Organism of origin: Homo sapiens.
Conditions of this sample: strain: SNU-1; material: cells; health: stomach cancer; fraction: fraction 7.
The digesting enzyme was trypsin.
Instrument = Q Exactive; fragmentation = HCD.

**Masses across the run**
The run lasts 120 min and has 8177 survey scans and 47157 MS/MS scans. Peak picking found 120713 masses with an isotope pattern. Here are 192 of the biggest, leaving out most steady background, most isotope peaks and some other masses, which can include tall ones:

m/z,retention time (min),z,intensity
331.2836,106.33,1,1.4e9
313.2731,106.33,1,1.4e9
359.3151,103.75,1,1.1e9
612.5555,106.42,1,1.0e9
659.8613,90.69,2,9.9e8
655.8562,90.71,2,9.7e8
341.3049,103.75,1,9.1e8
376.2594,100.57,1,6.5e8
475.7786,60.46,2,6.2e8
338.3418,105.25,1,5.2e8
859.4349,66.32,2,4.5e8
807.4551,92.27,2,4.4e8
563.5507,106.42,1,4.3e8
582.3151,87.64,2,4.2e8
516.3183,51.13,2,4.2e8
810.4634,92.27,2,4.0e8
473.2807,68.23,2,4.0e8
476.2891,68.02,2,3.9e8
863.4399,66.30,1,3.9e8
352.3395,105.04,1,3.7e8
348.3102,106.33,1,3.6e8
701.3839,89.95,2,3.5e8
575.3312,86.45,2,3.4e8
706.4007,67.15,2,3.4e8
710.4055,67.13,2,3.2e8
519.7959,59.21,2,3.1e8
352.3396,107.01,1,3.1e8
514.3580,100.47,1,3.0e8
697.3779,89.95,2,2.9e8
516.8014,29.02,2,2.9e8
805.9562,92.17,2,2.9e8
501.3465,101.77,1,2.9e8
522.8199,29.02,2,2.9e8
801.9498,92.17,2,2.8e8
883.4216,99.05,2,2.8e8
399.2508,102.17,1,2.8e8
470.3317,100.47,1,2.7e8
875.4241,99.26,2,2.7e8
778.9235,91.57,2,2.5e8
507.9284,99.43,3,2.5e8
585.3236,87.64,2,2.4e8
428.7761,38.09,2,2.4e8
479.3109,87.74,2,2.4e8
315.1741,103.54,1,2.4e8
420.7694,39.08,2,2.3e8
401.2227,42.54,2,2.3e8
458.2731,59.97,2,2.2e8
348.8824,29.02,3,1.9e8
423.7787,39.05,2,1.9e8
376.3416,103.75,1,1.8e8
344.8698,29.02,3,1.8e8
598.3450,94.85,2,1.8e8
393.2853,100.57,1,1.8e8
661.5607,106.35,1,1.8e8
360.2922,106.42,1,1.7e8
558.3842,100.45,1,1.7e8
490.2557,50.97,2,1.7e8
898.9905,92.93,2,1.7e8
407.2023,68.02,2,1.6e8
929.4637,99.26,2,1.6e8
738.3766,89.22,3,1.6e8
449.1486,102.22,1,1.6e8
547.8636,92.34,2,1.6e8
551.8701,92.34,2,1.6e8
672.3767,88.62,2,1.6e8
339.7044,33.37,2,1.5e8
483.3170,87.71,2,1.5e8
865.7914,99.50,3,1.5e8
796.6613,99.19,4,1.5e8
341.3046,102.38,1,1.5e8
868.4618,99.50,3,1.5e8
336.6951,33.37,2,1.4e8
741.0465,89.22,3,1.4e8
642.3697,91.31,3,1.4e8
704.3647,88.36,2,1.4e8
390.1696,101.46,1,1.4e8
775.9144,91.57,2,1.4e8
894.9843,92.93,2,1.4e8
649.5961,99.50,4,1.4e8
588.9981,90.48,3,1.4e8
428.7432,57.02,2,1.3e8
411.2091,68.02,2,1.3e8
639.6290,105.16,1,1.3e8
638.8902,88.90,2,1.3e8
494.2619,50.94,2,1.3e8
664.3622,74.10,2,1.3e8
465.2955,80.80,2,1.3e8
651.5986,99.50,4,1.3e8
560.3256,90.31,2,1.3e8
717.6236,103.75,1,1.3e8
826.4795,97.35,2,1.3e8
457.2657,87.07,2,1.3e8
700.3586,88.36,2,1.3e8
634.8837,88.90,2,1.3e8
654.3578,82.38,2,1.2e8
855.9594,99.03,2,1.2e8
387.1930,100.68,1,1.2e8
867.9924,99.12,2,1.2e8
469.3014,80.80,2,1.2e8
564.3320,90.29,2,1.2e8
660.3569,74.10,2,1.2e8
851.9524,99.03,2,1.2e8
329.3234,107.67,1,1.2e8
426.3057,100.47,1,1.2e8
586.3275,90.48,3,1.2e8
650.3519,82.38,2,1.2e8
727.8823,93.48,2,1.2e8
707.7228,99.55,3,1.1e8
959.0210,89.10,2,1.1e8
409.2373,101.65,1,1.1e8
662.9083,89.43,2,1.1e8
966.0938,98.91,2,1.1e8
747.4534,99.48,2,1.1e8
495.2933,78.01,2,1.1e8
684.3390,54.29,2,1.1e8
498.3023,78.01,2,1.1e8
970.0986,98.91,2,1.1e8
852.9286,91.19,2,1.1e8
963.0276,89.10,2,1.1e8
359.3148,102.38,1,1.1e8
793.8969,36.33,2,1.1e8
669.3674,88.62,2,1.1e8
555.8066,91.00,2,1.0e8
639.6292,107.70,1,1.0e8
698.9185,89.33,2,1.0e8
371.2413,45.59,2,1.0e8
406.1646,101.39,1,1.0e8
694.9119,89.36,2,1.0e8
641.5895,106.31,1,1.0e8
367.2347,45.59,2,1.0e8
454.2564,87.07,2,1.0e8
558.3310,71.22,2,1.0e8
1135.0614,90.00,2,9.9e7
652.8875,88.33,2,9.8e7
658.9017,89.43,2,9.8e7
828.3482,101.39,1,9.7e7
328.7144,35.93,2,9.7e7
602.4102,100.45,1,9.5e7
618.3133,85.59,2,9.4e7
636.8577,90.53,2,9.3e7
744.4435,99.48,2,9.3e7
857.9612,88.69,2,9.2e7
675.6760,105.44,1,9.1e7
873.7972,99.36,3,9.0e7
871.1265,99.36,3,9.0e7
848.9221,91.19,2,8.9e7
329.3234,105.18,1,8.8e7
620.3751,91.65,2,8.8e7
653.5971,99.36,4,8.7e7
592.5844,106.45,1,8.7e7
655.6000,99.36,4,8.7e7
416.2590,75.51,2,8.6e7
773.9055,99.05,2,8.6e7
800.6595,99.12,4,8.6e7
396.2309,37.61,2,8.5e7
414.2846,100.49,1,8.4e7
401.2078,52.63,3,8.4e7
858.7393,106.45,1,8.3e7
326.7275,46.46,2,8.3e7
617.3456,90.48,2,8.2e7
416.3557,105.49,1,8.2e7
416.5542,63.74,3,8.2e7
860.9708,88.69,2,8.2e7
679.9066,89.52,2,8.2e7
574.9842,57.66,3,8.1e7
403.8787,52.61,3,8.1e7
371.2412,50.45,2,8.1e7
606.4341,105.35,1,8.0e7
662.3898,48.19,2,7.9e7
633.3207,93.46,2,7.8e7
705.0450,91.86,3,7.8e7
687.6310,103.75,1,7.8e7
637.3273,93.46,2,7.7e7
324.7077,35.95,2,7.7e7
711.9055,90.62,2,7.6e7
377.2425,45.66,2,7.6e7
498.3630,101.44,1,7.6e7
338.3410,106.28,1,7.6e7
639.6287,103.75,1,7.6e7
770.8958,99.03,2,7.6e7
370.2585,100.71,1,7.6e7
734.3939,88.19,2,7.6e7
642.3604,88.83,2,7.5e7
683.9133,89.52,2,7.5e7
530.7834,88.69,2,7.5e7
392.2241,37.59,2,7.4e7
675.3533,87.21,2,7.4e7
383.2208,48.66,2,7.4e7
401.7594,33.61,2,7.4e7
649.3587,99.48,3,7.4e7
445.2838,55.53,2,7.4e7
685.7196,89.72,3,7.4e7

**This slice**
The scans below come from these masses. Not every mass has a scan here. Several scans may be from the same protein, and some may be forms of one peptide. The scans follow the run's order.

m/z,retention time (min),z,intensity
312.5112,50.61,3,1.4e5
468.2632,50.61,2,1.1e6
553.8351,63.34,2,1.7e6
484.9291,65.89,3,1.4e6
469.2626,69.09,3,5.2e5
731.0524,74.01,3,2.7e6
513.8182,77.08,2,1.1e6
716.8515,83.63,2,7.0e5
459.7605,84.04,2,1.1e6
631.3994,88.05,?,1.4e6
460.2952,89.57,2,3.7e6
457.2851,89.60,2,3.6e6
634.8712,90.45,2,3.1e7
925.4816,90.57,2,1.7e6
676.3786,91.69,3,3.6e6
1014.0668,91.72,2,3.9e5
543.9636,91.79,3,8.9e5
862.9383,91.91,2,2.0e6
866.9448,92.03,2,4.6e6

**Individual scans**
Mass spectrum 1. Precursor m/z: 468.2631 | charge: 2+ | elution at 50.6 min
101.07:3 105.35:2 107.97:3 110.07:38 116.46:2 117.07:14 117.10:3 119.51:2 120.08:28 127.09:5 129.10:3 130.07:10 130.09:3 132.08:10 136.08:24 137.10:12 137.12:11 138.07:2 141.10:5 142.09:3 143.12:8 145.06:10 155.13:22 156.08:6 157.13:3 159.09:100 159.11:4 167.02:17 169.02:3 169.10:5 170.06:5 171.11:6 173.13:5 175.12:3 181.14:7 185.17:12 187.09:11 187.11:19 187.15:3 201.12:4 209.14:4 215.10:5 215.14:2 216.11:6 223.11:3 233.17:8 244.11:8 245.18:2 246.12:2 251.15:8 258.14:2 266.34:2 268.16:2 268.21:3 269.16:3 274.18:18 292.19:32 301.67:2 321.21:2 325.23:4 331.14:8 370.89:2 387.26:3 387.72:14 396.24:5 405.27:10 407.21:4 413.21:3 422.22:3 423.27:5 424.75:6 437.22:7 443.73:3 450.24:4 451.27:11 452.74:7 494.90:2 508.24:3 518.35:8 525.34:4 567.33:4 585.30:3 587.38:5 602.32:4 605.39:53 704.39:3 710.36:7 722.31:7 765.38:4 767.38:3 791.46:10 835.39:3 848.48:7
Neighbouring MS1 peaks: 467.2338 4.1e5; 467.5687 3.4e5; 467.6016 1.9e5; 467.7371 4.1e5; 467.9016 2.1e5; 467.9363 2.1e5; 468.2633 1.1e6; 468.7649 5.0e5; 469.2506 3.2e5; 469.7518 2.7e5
Annotation: 155.13: y1 +K[+8.0142], 292.19: y2 +H, 405.27: y3 +L, 518.35: y4 +L, 605.39: y5 +S, 791.46: y6 +W, 396.24: y6(2+), 848.48: y7 +G, 424.75: y7(2+), 145.06: b2 +SG, 331.14: b3 +W, 137.12: y1-H2O, 274.18: y2-H2O, 387.26: y3-H2O, 587.38: y5-H2O, 387.72: y6-NH3(2+), 117.07: a2, 173.13: internal-SL-CO, 201.12: internal-SL, 216.11: internal-GW-CO, 244.11: internal-GW, 251.15: internal-LH, 451.27: internal-SLLH, 110.07: imm. H, 159.09: imm. W
Leading candidate: SGWSLLHK[+8.0142]
Match confidence: 0.99
Protein: Rabankyrin-5 (ANKFY1, Q9P2R3)

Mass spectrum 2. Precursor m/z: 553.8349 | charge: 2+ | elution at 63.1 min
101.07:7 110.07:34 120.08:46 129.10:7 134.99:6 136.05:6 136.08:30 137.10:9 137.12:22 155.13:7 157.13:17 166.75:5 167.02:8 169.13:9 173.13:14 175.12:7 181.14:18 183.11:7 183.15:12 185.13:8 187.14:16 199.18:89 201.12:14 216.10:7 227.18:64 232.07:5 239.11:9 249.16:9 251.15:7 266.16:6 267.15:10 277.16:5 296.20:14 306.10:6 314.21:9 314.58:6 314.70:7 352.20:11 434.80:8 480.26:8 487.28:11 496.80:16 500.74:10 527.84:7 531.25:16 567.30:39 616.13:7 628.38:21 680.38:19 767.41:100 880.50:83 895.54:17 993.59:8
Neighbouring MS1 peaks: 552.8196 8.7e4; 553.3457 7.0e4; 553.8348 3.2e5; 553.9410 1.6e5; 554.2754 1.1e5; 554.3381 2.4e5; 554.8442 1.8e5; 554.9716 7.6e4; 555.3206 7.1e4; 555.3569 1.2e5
Annotation: 181.14: y1 +R[+6.0201], 352.20: y3 +GN, 480.26: y4 +Q, 567.30: y5 +S, 680.38: y6 +L, 767.41: y7 +S, 880.50: y8 +I, 227.18: b2 +LL, 199.18: a2, 173.13: internal-IS-CO, 183.11: internal-IS-H2O, 201.12: internal-IS, 216.10: internal-SQ, 296.20: internal-LIS-H2O, 314.21: internal-LIS, 101.07: imm. Q
Leading candidate: LLISLSQGNR[+6.0201]
Match confidence: 0.99
Protein: Annexin A11 (ANXA11, P50995)

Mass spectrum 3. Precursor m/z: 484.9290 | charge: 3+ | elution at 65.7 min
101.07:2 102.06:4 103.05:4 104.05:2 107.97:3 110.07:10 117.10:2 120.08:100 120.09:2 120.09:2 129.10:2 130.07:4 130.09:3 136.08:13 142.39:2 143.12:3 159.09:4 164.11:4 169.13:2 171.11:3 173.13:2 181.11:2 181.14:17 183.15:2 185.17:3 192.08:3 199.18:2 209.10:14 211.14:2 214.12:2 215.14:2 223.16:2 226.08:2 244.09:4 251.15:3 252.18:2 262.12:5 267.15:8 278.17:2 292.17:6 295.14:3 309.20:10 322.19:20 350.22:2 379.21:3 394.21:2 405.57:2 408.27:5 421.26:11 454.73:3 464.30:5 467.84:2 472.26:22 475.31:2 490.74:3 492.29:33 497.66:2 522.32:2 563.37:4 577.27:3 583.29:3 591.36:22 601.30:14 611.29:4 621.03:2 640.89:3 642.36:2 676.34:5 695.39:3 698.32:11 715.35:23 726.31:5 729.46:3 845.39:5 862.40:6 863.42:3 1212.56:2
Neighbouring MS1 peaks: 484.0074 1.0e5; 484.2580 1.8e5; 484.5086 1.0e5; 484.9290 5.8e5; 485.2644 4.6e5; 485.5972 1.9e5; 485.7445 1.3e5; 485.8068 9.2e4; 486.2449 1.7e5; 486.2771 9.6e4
Annotation: 181.14: y1 +R[+6.0201], 309.20: y2 +Q, 472.26: y3 +Y, 601.30: y4 +E, 715.35: y5 +N, 209.10: b2 +AH, 322.19: b3 +L, 421.26: b4 +V, 492.29: b5 +A, 591.36: b6 +V, 164.11: y1-NH3, 292.17: y2-NH3, 583.29: y4-H2O, 698.32: y5-NH3, 845.39: y6-NH3, 181.11: a2, 464.30: a5, 563.37: a6, 143.12: internal-VA-CO, 171.11: internal-VA, 223.16: internal-HL-CO, 226.08: internal-NE-H2O, 244.09: internal-NE, 251.15: internal-HL, 262.12: internal-FN, 350.22: internal-HLV, 101.07: imm. Q, 102.06: imm. E, 110.07: imm. H, 120.08: imm. F, 136.08: imm. Y
Leading candidate: AHLVAVFNEYQR[+6.0201]
Match confidence: 0.99
Protein: Annexin A11 (ANXA11, P50995)

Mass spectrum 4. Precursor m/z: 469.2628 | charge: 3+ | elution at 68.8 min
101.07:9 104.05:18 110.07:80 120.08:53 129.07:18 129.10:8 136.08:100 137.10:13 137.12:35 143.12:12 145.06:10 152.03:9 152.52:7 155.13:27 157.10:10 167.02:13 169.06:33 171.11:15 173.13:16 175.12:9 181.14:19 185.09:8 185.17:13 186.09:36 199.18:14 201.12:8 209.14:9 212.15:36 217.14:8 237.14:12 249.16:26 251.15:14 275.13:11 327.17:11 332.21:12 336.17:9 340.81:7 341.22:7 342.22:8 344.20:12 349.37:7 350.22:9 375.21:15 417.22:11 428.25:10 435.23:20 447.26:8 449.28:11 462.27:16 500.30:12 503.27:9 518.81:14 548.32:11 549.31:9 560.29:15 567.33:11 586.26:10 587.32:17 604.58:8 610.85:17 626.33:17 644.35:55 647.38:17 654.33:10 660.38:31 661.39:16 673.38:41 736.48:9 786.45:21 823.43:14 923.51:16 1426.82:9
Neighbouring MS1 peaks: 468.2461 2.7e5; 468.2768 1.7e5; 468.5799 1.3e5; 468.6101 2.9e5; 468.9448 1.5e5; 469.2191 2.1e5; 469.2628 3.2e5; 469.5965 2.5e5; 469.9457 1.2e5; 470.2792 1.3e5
Annotation: 155.13: y1 +K[+8.0142], 212.15: y2 +G, 375.21: y3 +Y, 503.27: y4 +Q, 560.29: y5 +G, 673.38: y6 +L, 786.45: y7 +I, 923.51: y8 +H, 462.27: y8(2+), 518.81: y9(2+) +L, 567.33: y10(2+) +P, 610.85: y11(2+) +S, 186.09: b2 +GQ, 626.33: b12(2+), 137.12: y1-H2O, 169.06: b2-NH3, 435.23: internal-SPLH, 101.07: imm. Q, 110.07: imm. H, 136.08: imm. Y
Leading candidate: GQSPLHILGQYGK[+8.0142]
Match confidence: 0.99
Protein: Rabankyrin-5 (ANKFY1, Q9P2R3)

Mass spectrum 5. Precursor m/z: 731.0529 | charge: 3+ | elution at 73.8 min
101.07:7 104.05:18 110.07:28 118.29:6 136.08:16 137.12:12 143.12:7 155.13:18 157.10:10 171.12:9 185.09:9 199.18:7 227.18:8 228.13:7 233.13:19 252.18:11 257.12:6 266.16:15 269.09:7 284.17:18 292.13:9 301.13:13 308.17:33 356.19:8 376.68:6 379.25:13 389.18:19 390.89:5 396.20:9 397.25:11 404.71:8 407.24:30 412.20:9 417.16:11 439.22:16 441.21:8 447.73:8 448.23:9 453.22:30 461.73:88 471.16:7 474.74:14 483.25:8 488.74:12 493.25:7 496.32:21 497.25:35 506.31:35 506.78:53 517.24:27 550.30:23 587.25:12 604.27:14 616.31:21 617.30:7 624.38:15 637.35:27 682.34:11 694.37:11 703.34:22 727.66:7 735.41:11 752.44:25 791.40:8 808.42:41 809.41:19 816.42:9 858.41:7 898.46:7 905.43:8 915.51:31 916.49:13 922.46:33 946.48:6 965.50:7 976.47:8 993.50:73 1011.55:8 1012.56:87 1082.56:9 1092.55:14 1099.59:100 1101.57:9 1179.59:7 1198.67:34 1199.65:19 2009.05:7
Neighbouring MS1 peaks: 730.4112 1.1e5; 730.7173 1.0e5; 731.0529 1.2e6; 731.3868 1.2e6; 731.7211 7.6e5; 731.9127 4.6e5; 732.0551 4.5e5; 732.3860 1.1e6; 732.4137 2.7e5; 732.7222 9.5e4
Annotation: 155.13: y1 +K[+8.0142], 284.17: y2 +E, 397.25: y3 +I, 496.32: y4 +V, 624.38: y5 +Q, 752.44: y6 +Q, 915.51: y7 +Y, 1012.56: y8 +P, 506.78: y8(2+), 1099.59: y9 +S, 550.30: y9(2+), 1198.67: y10 +V, 171.12: b2 +LG, 308.17: b3 +H, 407.24: b4 +V, 506.31: b5 +V, 637.35: b6 +M, 694.37: b7 +G, 808.42: b8 +N, 404.71: b8(2+), 922.46: b9 +N, 461.73: b9(2+), 993.50: b10 +A, 497.25: b10(2+), 1092.55: b11 +V, 1179.59: b12 +S, 137.12: y1-H2O, 266.16: y2-H2O, 379.25: y3-H2O, 735.41: y6-NH3, 1082.56: y9-NH3, 791.40: b8-NH3, 396.20: b8-NH3(2+), 905.43: b9-NH3, 453.22: b9-NH3(2+), 976.47: b10-NH3, 488.74: b10-NH3(2+), 143.12: a2, 965.50: a10, 157.10: internal-SP-CO, 185.09: internal-SP, 228.13: internal-QV, 257.12: internal-QQ, 292.13: internal-YQ, 356.19: internal-QQV, 389.18: internal-PYQ, 417.16: internal-MGNN, 517.24: internal-PYQQ, 616.31: internal-PYQQV, 101.07: imm. Q, 104.05: imm. M, 110.07: imm. H, 136.08: imm. Y
Leading candidate: LGHVVMGNNAVSPYQQVIEK[+8.0142]
Match confidence: 0.99
Protein: Eukaryotic translation initiation factor 3 subunit E (EIF3E, P60228)

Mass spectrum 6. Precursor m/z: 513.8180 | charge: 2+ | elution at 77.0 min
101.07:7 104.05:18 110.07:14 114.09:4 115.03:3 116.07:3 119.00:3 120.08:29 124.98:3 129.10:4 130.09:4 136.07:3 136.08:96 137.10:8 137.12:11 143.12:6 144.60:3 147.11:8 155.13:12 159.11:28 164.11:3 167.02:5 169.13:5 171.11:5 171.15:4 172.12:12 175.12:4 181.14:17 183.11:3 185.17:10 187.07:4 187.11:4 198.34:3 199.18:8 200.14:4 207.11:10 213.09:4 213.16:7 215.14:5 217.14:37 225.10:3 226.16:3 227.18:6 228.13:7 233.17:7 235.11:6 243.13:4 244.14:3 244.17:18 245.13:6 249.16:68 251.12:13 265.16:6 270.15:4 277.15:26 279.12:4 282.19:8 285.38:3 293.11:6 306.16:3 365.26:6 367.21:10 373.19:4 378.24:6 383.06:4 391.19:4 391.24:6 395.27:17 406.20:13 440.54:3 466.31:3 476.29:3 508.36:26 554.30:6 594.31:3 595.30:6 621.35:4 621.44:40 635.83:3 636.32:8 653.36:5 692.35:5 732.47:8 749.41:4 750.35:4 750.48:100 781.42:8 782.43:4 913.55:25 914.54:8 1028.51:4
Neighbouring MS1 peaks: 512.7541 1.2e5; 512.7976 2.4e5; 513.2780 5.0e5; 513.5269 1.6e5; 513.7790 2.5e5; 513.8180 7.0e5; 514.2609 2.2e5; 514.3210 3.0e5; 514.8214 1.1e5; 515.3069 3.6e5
Annotation: 181.14: y1 +R[+6.0201], 282.19: y2 +T, 395.27: y3 +I, 508.36: y4 +I, 621.44: y5 +L, 750.48: y6 +E, 913.55: y7 +Y, 277.15: b2 +LY, 406.20: b3 +E, 164.11: y1-NH3, 265.16: y2-NH3, 378.24: y3-NH3, 732.47: y6-H2O, 249.16: a2, 199.18: internal-LI-CO, 215.14: internal-IT, 227.18: internal-LI, 243.13: internal-EL, 293.11: internal-YE, 136.08: imm. Y
Leading candidate: LYELIITR[+6.0201]
Match confidence: 0.99
Protein: Calpain-1 catalytic subunit (CAPN1, P07384)

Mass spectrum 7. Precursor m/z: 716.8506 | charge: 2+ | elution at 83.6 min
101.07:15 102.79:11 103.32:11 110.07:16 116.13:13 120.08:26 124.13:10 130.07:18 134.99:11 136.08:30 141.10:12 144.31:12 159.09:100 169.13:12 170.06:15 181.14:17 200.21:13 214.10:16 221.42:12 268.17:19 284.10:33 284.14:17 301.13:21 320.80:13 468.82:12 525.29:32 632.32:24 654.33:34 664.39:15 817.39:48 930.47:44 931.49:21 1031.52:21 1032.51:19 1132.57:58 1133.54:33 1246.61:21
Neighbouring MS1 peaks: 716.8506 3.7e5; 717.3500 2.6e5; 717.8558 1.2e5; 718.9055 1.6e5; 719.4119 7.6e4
Annotation: 181.14: y1 +R[+6.0201], 525.29: y4 +GTW, 654.33: y5 +E, 817.39: y6 +Y, 930.47: y7 +L, 1031.52: y8 +T, 1132.57: y9 +T, 1246.61: y10 +N, 301.13: b2 +WN, 284.10: b2-NH3, 136.08: imm. Y, 159.09: imm. W
Leading candidate: WNTTLYEGTWR[+6.0201]
Match confidence: 0.99
Protein: Calpain-1 catalytic subunit (CAPN1, P07384)

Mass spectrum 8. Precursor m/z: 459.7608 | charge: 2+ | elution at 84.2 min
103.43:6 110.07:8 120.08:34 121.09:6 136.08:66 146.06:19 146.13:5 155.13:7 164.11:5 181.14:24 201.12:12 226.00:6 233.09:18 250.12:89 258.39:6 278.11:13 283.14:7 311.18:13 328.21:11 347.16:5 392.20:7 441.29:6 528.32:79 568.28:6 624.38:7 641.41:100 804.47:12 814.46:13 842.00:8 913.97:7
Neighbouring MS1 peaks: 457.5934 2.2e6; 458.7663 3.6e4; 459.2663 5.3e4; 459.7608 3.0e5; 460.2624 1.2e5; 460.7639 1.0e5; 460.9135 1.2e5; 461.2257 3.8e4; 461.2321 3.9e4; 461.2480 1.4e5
Annotation: 181.14: y1 +R[+6.0201], 328.21: y2 +F, 441.29: y3 +I, 528.32: y4 +S, 641.41: y5 +L, 804.47: y6 +Y, 278.11: b2 +NY, 164.11: y1-NH3, 311.18: y2-NH3, 624.38: y5-NH3, 250.12: a2, 201.12: internal-LS, 120.08: imm. F, 136.08: imm. Y
Leading candidate: NYLSIFR[+6.0201]
Match confidence: 0.99
Protein: Calpain-1 catalytic subunit (CAPN1, P07384)

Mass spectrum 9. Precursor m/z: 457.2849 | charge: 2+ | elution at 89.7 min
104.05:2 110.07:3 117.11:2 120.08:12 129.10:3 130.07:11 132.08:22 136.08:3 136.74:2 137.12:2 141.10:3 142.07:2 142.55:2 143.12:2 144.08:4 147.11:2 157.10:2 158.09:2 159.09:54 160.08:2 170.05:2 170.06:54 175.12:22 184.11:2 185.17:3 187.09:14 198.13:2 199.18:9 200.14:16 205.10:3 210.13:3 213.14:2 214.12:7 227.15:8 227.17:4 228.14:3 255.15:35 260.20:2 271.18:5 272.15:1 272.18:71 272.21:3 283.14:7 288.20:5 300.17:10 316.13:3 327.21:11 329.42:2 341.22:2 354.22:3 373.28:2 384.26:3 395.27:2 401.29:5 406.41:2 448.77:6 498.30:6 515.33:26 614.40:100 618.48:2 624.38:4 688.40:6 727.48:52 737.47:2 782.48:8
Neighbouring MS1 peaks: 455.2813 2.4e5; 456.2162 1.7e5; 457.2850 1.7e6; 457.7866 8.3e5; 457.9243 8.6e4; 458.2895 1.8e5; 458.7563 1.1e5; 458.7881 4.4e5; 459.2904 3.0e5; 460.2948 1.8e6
Annotation: 175.12: y1 +R, 288.20: y2 +I, 401.29: y3 +L, 515.33: y4 +N, 614.40: y5 +V, 727.48: y6 +I, 300.17: b2 +WI, 158.09: y1-NH3, 271.18: y2-NH3, 384.26: y3-NH3, 498.30: y4-NH3, 272.18: a2, 448.77: parent-NH3(2+), 199.18: internal-LI-CO, 214.12: internal-VN, 227.17: internal-LI, 228.14: internal-NL, 327.21: internal-IVN, 341.22: internal-NLI, 159.09: imm. W
Leading candidate: WIVNLIR
Match confidence: 0.99
Protein: Eukaryotic translation initiation factor 3 subunit E (EIF3E, P60228)

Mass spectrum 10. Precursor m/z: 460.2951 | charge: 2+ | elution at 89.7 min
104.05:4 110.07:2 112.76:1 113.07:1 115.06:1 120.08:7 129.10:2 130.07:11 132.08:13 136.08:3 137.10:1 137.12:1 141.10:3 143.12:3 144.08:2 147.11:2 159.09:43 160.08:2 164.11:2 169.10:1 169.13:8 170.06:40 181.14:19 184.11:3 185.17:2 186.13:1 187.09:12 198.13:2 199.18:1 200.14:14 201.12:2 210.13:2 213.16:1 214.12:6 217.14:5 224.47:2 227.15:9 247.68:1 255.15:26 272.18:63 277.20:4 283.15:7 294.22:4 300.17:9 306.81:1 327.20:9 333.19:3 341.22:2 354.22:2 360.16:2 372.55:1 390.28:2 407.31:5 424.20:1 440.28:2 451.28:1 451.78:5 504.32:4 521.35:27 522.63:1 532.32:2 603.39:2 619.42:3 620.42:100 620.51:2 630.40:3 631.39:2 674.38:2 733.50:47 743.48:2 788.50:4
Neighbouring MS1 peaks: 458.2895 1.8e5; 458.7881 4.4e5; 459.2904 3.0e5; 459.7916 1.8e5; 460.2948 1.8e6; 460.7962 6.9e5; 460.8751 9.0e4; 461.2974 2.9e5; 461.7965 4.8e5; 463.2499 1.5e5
Compared with scan 9, this peptide measures about 6.02 Da heavier. Shared peaks include that scan's b2. Shifted by that mass: scan 9's y1 to 181.14, y2 to 294.22, y3 to 407.31, y4 to 521.35, y5 to 620.42.
Annotation: 181.14: y1 +R[+6.0201], 294.22: y2 +I, 407.31: y3 +L, 521.35: y4 +N, 620.42: y5 +V, 733.50: y6 +I, 300.17: b2 +WI, 164.11: y1-NH3, 277.20: y2-NH3, 390.28: y3-NH3, 504.32: y4-NH3, 603.39: y5-NH3, 272.18: a2, 451.78: parent-NH3(2+), 185.17: internal-IV-CO, 213.16: internal-IV, 214.12: internal-VN, 327.20: internal-IVN, 341.22: internal-NLI, 440.28: internal-IVNL, 159.09: imm. W
Leading candidate: WIVNLIR[+6.0201]
Match confidence: 0.99
Protein: Eukaryotic translation initiation factor 3 subunit E (EIF3E, P60228)

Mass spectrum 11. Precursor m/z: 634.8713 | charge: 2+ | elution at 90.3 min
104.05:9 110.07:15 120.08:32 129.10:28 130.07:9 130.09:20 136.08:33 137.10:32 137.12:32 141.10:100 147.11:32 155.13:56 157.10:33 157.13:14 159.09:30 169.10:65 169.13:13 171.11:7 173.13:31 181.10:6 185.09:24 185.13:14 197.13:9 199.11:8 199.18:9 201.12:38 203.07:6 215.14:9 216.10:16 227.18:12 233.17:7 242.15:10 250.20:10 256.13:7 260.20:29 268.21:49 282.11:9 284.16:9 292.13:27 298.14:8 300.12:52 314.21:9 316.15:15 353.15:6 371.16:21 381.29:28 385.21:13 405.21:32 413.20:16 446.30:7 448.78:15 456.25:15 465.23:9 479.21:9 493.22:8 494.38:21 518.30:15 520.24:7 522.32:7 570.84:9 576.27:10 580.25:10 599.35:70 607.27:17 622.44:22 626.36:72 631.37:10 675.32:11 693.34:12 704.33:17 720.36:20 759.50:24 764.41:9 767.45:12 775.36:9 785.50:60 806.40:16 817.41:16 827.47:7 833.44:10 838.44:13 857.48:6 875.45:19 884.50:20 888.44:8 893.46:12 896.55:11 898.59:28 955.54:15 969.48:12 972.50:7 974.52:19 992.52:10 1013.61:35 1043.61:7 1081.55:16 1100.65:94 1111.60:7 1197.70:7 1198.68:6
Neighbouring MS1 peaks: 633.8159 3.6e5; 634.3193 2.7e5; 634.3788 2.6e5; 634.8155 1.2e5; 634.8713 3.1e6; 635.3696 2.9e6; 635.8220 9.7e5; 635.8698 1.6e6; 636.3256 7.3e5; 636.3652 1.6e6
Annotation: 155.13: y1 +K[+8.0142], 268.21: y2 +L, 381.29: y3 +I, 494.38: y4 +I, 622.44: y5 +Q, 785.50: y6 +Y, 898.59: y7 +L, 1013.61: y8 +D, 1100.65: y9 +S, 1197.70: y10 +P, 599.35: y10(2+), 169.10: b2 +AP, 256.13: b3 +S, 371.16: b4 +D, 775.36: b7 +LYQ, 888.44: b8 +I, 137.12: y1-H2O, 250.20: y2-H2O, 353.15: b4-H2O, 141.10: a2, 626.36: parent-NH3(2+), 282.11: internal-PSD-H2O, 298.14: internal-SDL-H2O, 300.12: internal-PSD, 316.15: internal-SDL, 405.21: internal-LYQ, 413.20: internal-PSDL, 479.21: internal-SDLY, 520.24: internal-DLYQ, 576.27: internal-PSDLY, 704.33: internal-PSDLYQ, 136.08: imm. Y
Leading candidate: APSDLYQIILK[+8.0142]
Match confidence: 0.99
Protein: Calpain-1 catalytic subunit (CAPN1, P07384)

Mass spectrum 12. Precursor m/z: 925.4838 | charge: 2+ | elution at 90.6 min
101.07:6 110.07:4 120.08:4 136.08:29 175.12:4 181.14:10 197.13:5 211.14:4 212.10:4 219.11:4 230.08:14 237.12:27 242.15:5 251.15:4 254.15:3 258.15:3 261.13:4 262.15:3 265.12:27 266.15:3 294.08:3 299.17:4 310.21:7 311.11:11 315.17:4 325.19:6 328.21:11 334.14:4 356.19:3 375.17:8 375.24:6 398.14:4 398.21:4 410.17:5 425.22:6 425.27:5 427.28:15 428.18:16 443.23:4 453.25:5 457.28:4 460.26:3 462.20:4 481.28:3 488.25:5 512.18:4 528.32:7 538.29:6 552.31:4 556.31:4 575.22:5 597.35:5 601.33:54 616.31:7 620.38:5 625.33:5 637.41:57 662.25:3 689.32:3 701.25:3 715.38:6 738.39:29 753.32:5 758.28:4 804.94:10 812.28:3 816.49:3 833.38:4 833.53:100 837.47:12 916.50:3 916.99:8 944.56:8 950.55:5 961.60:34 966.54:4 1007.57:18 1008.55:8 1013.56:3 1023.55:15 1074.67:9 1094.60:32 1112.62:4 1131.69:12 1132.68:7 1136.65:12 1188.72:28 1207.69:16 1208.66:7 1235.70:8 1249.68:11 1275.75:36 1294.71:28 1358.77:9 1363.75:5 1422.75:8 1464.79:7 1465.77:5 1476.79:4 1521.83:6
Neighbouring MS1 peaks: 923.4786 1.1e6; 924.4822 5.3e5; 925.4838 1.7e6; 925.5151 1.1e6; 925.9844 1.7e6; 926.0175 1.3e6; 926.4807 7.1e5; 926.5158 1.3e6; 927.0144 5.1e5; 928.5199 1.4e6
Annotation: 181.14: y1 +R[+6.0201], 328.21: y2 +F, 427.28: y3 +V, 637.41: y5 +PI, 833.53: y7 +PV, 961.60: y8 +Q, 1074.67: y9 +L, 1131.69: y10 +G, 1188.72: y11 +G, 1275.75: y12 +S, 265.12: b2 +TY, 428.18: b3 +Y, 575.22: b4 +M[+15.9949], 662.25: b5 +S, 620.38: y5-NH3, 410.17: b3-H2O, 758.28: b7-H2O, 237.12: a2, 197.13: internal-PV, 211.14: internal-PI, 242.15: internal-LQ, 299.17: internal-GLQ, 310.21: internal-VPI, 311.11: internal-YM[+15.9949], 315.17: internal-SGGL, 325.19: internal-QPV, 398.14: internal-YM[+15.9949]S, 101.07: imm. Q, 120.08: imm. F, 136.08: imm. Y
Leading candidate: TYYM[+15.9949]SGGLQPVPIVFR[+6.0201]
Match confidence: 0.99
Protein: Pyruvate dehydrogenase E1 component subunit beta, mitochondrial (PDHB, P11177)

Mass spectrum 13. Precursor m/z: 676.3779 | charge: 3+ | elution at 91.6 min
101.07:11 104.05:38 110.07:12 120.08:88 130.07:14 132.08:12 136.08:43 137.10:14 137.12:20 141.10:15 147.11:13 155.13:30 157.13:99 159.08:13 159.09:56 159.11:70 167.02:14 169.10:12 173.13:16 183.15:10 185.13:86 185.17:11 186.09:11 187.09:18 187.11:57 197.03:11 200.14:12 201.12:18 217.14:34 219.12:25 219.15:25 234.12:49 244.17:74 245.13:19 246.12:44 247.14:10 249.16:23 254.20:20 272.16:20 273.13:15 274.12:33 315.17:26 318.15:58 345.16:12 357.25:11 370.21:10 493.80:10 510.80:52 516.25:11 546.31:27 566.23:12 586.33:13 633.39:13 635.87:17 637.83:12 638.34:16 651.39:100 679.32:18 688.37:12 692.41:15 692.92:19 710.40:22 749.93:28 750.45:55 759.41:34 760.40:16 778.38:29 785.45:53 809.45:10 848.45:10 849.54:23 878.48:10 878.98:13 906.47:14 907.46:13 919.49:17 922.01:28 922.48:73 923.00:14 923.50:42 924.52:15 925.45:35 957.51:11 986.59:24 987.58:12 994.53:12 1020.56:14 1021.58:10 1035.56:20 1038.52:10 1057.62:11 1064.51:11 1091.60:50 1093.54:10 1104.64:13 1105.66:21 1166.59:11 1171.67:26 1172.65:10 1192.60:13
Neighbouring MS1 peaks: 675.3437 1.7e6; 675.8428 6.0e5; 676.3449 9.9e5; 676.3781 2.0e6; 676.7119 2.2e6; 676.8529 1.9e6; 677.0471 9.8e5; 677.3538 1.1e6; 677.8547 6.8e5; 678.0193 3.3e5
Annotation: 155.13: y1 +K[+8.0142], 254.20: y2 +V, 249.16: y5(2+) +SGV, 651.39: y7 +PG, 750.45: y8 +V, 849.54: y9 +V, 986.59: y10 +H, 493.80: y10(2+), 1057.62: y11 +A, 1171.67: y12 +N, 586.33: y12(2+), 635.87: y13(2+) +V, 692.41: y14(2+) +L, 749.93: y15(2+) +D, 785.45: y16(2+) +A, 878.48: y17(2+) +W, 922.01: y18(2+) +S, 957.51: y19(2+) +A, 185.13: b2 +IA, 272.16: b3 +S, 137.12: y1-H2O, 633.39: y7-H2O, 157.13: a2, 244.17: a3, 345.16: internal-ASW, 110.07: imm. H, 159.09: imm. W
Leading candidate: IASWADLVNAHVVPGSGVVK[+8.0142]
Match confidence: 0.99
Protein: Uridine 5'-monophosphate synthase (UMPS, P11172)

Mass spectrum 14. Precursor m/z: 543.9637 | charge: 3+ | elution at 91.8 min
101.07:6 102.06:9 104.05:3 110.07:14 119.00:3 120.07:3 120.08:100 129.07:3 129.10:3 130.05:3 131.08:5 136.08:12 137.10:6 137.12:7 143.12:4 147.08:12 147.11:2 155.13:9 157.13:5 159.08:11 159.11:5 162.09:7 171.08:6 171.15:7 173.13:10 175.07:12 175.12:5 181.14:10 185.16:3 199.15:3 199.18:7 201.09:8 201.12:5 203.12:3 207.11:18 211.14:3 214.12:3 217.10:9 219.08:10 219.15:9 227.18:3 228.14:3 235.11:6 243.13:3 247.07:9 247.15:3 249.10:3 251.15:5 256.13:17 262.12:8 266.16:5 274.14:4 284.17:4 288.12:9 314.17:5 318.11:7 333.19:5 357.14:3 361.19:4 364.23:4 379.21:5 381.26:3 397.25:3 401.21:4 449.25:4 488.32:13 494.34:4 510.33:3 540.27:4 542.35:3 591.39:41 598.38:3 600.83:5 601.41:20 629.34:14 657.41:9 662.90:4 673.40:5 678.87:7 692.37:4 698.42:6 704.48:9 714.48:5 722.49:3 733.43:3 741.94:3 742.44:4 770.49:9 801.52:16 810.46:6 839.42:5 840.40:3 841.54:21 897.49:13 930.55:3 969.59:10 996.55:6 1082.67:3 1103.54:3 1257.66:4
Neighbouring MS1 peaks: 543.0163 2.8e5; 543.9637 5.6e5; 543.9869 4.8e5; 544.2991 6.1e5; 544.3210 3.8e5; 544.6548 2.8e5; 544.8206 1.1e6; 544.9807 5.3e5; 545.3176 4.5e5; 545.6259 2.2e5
Annotation: 155.13: y1 +K[+8.0142], 284.17: y2 +E, 397.25: y3 +L, 510.33: y4 +L, 673.40: y5 +Y, 810.46: y6 +H, 897.49: y7 +S, 449.25: y7(2+), 996.55: y8 +V, 600.83: y10(2+) +GF, 1257.66: y11 +G, 629.34: y11(2+), 678.87: y12(2+) +V, 175.07: b2 +SS, 274.14: b3 +V, 137.12: y1-H2O, 266.16: y2-H2O, 256.13: b3-H2O, 147.08: a2, 214.12: internal-VGG, 262.12: internal-GGF, 361.19: internal-VGGF, 102.06: imm. E, 110.07: imm. H, 120.08: imm. F, 136.08: imm. Y
Leading candidate: SSVVGGFVSHYLLEK[+8.0142]
Match confidence: 0.99
Protein: Unconventional myosin-VI (MYO6, Q9UM54)

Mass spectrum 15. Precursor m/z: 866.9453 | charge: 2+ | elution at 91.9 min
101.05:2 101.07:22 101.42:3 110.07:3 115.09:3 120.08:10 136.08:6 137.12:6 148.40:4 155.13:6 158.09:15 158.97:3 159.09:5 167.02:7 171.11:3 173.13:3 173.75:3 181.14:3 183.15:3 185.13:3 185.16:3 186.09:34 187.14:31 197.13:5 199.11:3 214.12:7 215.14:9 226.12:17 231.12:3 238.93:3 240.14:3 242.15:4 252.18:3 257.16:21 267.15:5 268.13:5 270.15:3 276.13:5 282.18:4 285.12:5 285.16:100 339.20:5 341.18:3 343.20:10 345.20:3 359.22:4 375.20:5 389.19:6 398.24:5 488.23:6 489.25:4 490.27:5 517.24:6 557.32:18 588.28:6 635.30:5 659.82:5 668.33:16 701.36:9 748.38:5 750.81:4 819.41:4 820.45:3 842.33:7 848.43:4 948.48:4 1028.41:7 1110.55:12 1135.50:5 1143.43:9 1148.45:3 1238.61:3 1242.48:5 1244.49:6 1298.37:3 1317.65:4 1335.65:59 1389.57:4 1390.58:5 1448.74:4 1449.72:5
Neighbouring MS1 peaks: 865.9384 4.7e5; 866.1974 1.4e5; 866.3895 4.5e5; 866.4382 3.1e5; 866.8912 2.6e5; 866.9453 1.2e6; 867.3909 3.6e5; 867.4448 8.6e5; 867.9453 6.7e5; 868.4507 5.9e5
Annotation: 155.13: y1 +K[+8.0142], 270.15: y2 +D, 488.23: y4 +SM, 635.30: y5 +F, 748.38: y6 +L, 819.41: y7 +A, 1110.55: y9 +YQ, 1238.61: y10 +Q, 1335.65: y11 +P, 668.33: y11(2+), 1448.74: y12 +I, 186.09: b2 +NA, 285.16: b3 +V, 398.24: b4 +I, 137.12: y1-H2O, 1317.65: y11-H2O, 659.82: y11-NH3(2+), 267.15: b3-H2O, 268.13: b3-NH3, 158.09: a2, 257.16: a3, 171.11: internal-AV, 185.13: internal-AL, 226.12: internal-PQ, 339.20: internal-IPQ, 389.19: internal-PQY, 517.24: internal-PQYQ, 588.28: internal-PQYQA, 701.36: internal-PQYQAL, 101.07: imm. Q, 120.08: imm. F, 136.08: imm. Y
Leading candidate: NAVIPQYQALFSMDK[+8.0142]
Match confidence: 0.99
Protein: ATP-dependent clpX-like chaperone, mitochondrial (CLPX, O76031)

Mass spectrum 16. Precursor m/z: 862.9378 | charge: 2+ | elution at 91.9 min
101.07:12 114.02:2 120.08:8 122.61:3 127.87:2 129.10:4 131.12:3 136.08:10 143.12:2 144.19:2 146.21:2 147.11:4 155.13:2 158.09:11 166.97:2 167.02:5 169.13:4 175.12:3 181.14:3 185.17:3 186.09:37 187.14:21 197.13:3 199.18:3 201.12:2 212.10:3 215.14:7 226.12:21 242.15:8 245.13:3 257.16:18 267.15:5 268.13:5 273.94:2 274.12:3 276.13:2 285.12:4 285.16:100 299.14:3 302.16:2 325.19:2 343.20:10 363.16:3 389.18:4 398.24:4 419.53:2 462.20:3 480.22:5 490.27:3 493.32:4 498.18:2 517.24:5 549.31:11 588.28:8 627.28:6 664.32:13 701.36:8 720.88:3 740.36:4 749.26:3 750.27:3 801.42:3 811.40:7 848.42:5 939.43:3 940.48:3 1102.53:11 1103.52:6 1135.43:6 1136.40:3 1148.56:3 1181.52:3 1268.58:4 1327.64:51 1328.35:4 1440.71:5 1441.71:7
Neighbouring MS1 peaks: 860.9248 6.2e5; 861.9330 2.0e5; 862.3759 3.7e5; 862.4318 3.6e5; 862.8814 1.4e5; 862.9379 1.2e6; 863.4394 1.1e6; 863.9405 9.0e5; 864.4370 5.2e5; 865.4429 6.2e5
Against scan 15, this peptide measures about 8.01 Da lighter. Shared peaks include that scan's b2, b3 and b4. Shifted by that mass: scan 15's y1 to 147.11, y4 to 480.22, y5 to 627.28, y6 to 740.36, y7 to 811.40.
Annotation: 147.11: y1 +K, 480.22: y4 +SMD, 627.28: y5 +F, 740.36: y6 +L, 811.40: y7 +A, 1102.53: y9 +YQ, 1327.64: y11 +PQ, 664.32: y11(2+), 1440.71: y12 +I, 720.88: y12(2+), 186.09: b2 +NA, 285.16: b3 +V, 398.24: b4 +I, 129.10: y1-H2O, 462.20: y4-H2O, 267.15: b3-H2O, 268.13: b3-NH3, 158.09: a2, 257.16: a3, 226.12: internal-PQ, 363.16: internal-YQA, 389.18: internal-PQY, 517.24: internal-PQYQ, 588.28: internal-PQYQA, 701.36: internal-PQYQAL, 101.07: imm. Q, 120.08: imm. F, 136.08: imm. Y, 1441.71: y12 M+1
Leading candidate: NAVIPQYQALFSMDK
Match confidence: 0.99
Protein: ATP-dependent clpX-like chaperone, mitochondrial (CLPX, O76031)

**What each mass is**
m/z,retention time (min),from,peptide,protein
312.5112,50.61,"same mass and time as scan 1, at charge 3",SGWSLLHK[+8.0142],ANKFY1
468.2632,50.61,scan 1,SGWSLLHK[+8.0142],ANKFY1
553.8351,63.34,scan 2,LLISLSQGNR[+6.0201],ANXA11
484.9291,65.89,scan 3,AHLVAVFNEYQR[+6.0201],ANXA11
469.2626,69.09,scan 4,GQSPLHILGQYGK[+8.0142],ANKFY1
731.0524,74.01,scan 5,LGHVVMGNNAVSPYQQVIEK[+8.0142],EIF3E
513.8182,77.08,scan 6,LYELIITR[+6.0201],CAPN1
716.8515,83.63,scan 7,WNTTLYEGTWR[+6.0201],CAPN1
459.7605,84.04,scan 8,NYLSIFR[+6.0201],CAPN1
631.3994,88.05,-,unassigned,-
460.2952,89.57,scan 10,WIVNLIR[+6.0201],EIF3E
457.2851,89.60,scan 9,WIVNLIR,EIF3E
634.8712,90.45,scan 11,APSDLYQIILK[+8.0142],CAPN1
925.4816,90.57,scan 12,TYYM[+15.9949]SGGLQPVPIVFR[+6.0201],PDHB
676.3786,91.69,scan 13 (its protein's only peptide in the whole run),IASWADLVNAHVVPGSGVVK[+8.0142],UMPS (rests on one peptide)
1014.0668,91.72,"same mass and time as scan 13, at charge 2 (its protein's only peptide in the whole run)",IASWADLVNAHVVPGSGVVK[+8.0142],UMPS (rests on one peptide)
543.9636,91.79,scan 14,SSVVGGFVSHYLLEK[+8.0142],MYO6
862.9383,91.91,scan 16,NAVIPQYQALFSMDK,CLPX
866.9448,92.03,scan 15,NAVIPQYQALFSMDK[+8.0142],CLPX

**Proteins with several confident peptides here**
- Scans 1 and 4: 2 peptides of Rabankyrin-5 (ANKFY1, Q9P2R3). These scans cover residues 288-295 and 1006-1018 of its 1169 residues.
- Scans 2 and 3: 2 peptides of Annexin A11 (ANXA11, P50995). These scans cover residues 337-346 and 389-400 of its 505 residues.
- Scans 5, 9 and 10: 2 peptides of Eukaryotic translation initiation factor 3 subunit E (EIF3E, P60228). These scans cover residues 370-376 and 388-407 of its 445 residues.
- Scans 6, 7, 8 and 11: 4 peptides of Calpain-1 catalytic subunit (CAPN1, P07384). These scans cover residues 230-240, 366-376, 619-625 and 655-662 of its 714 residues.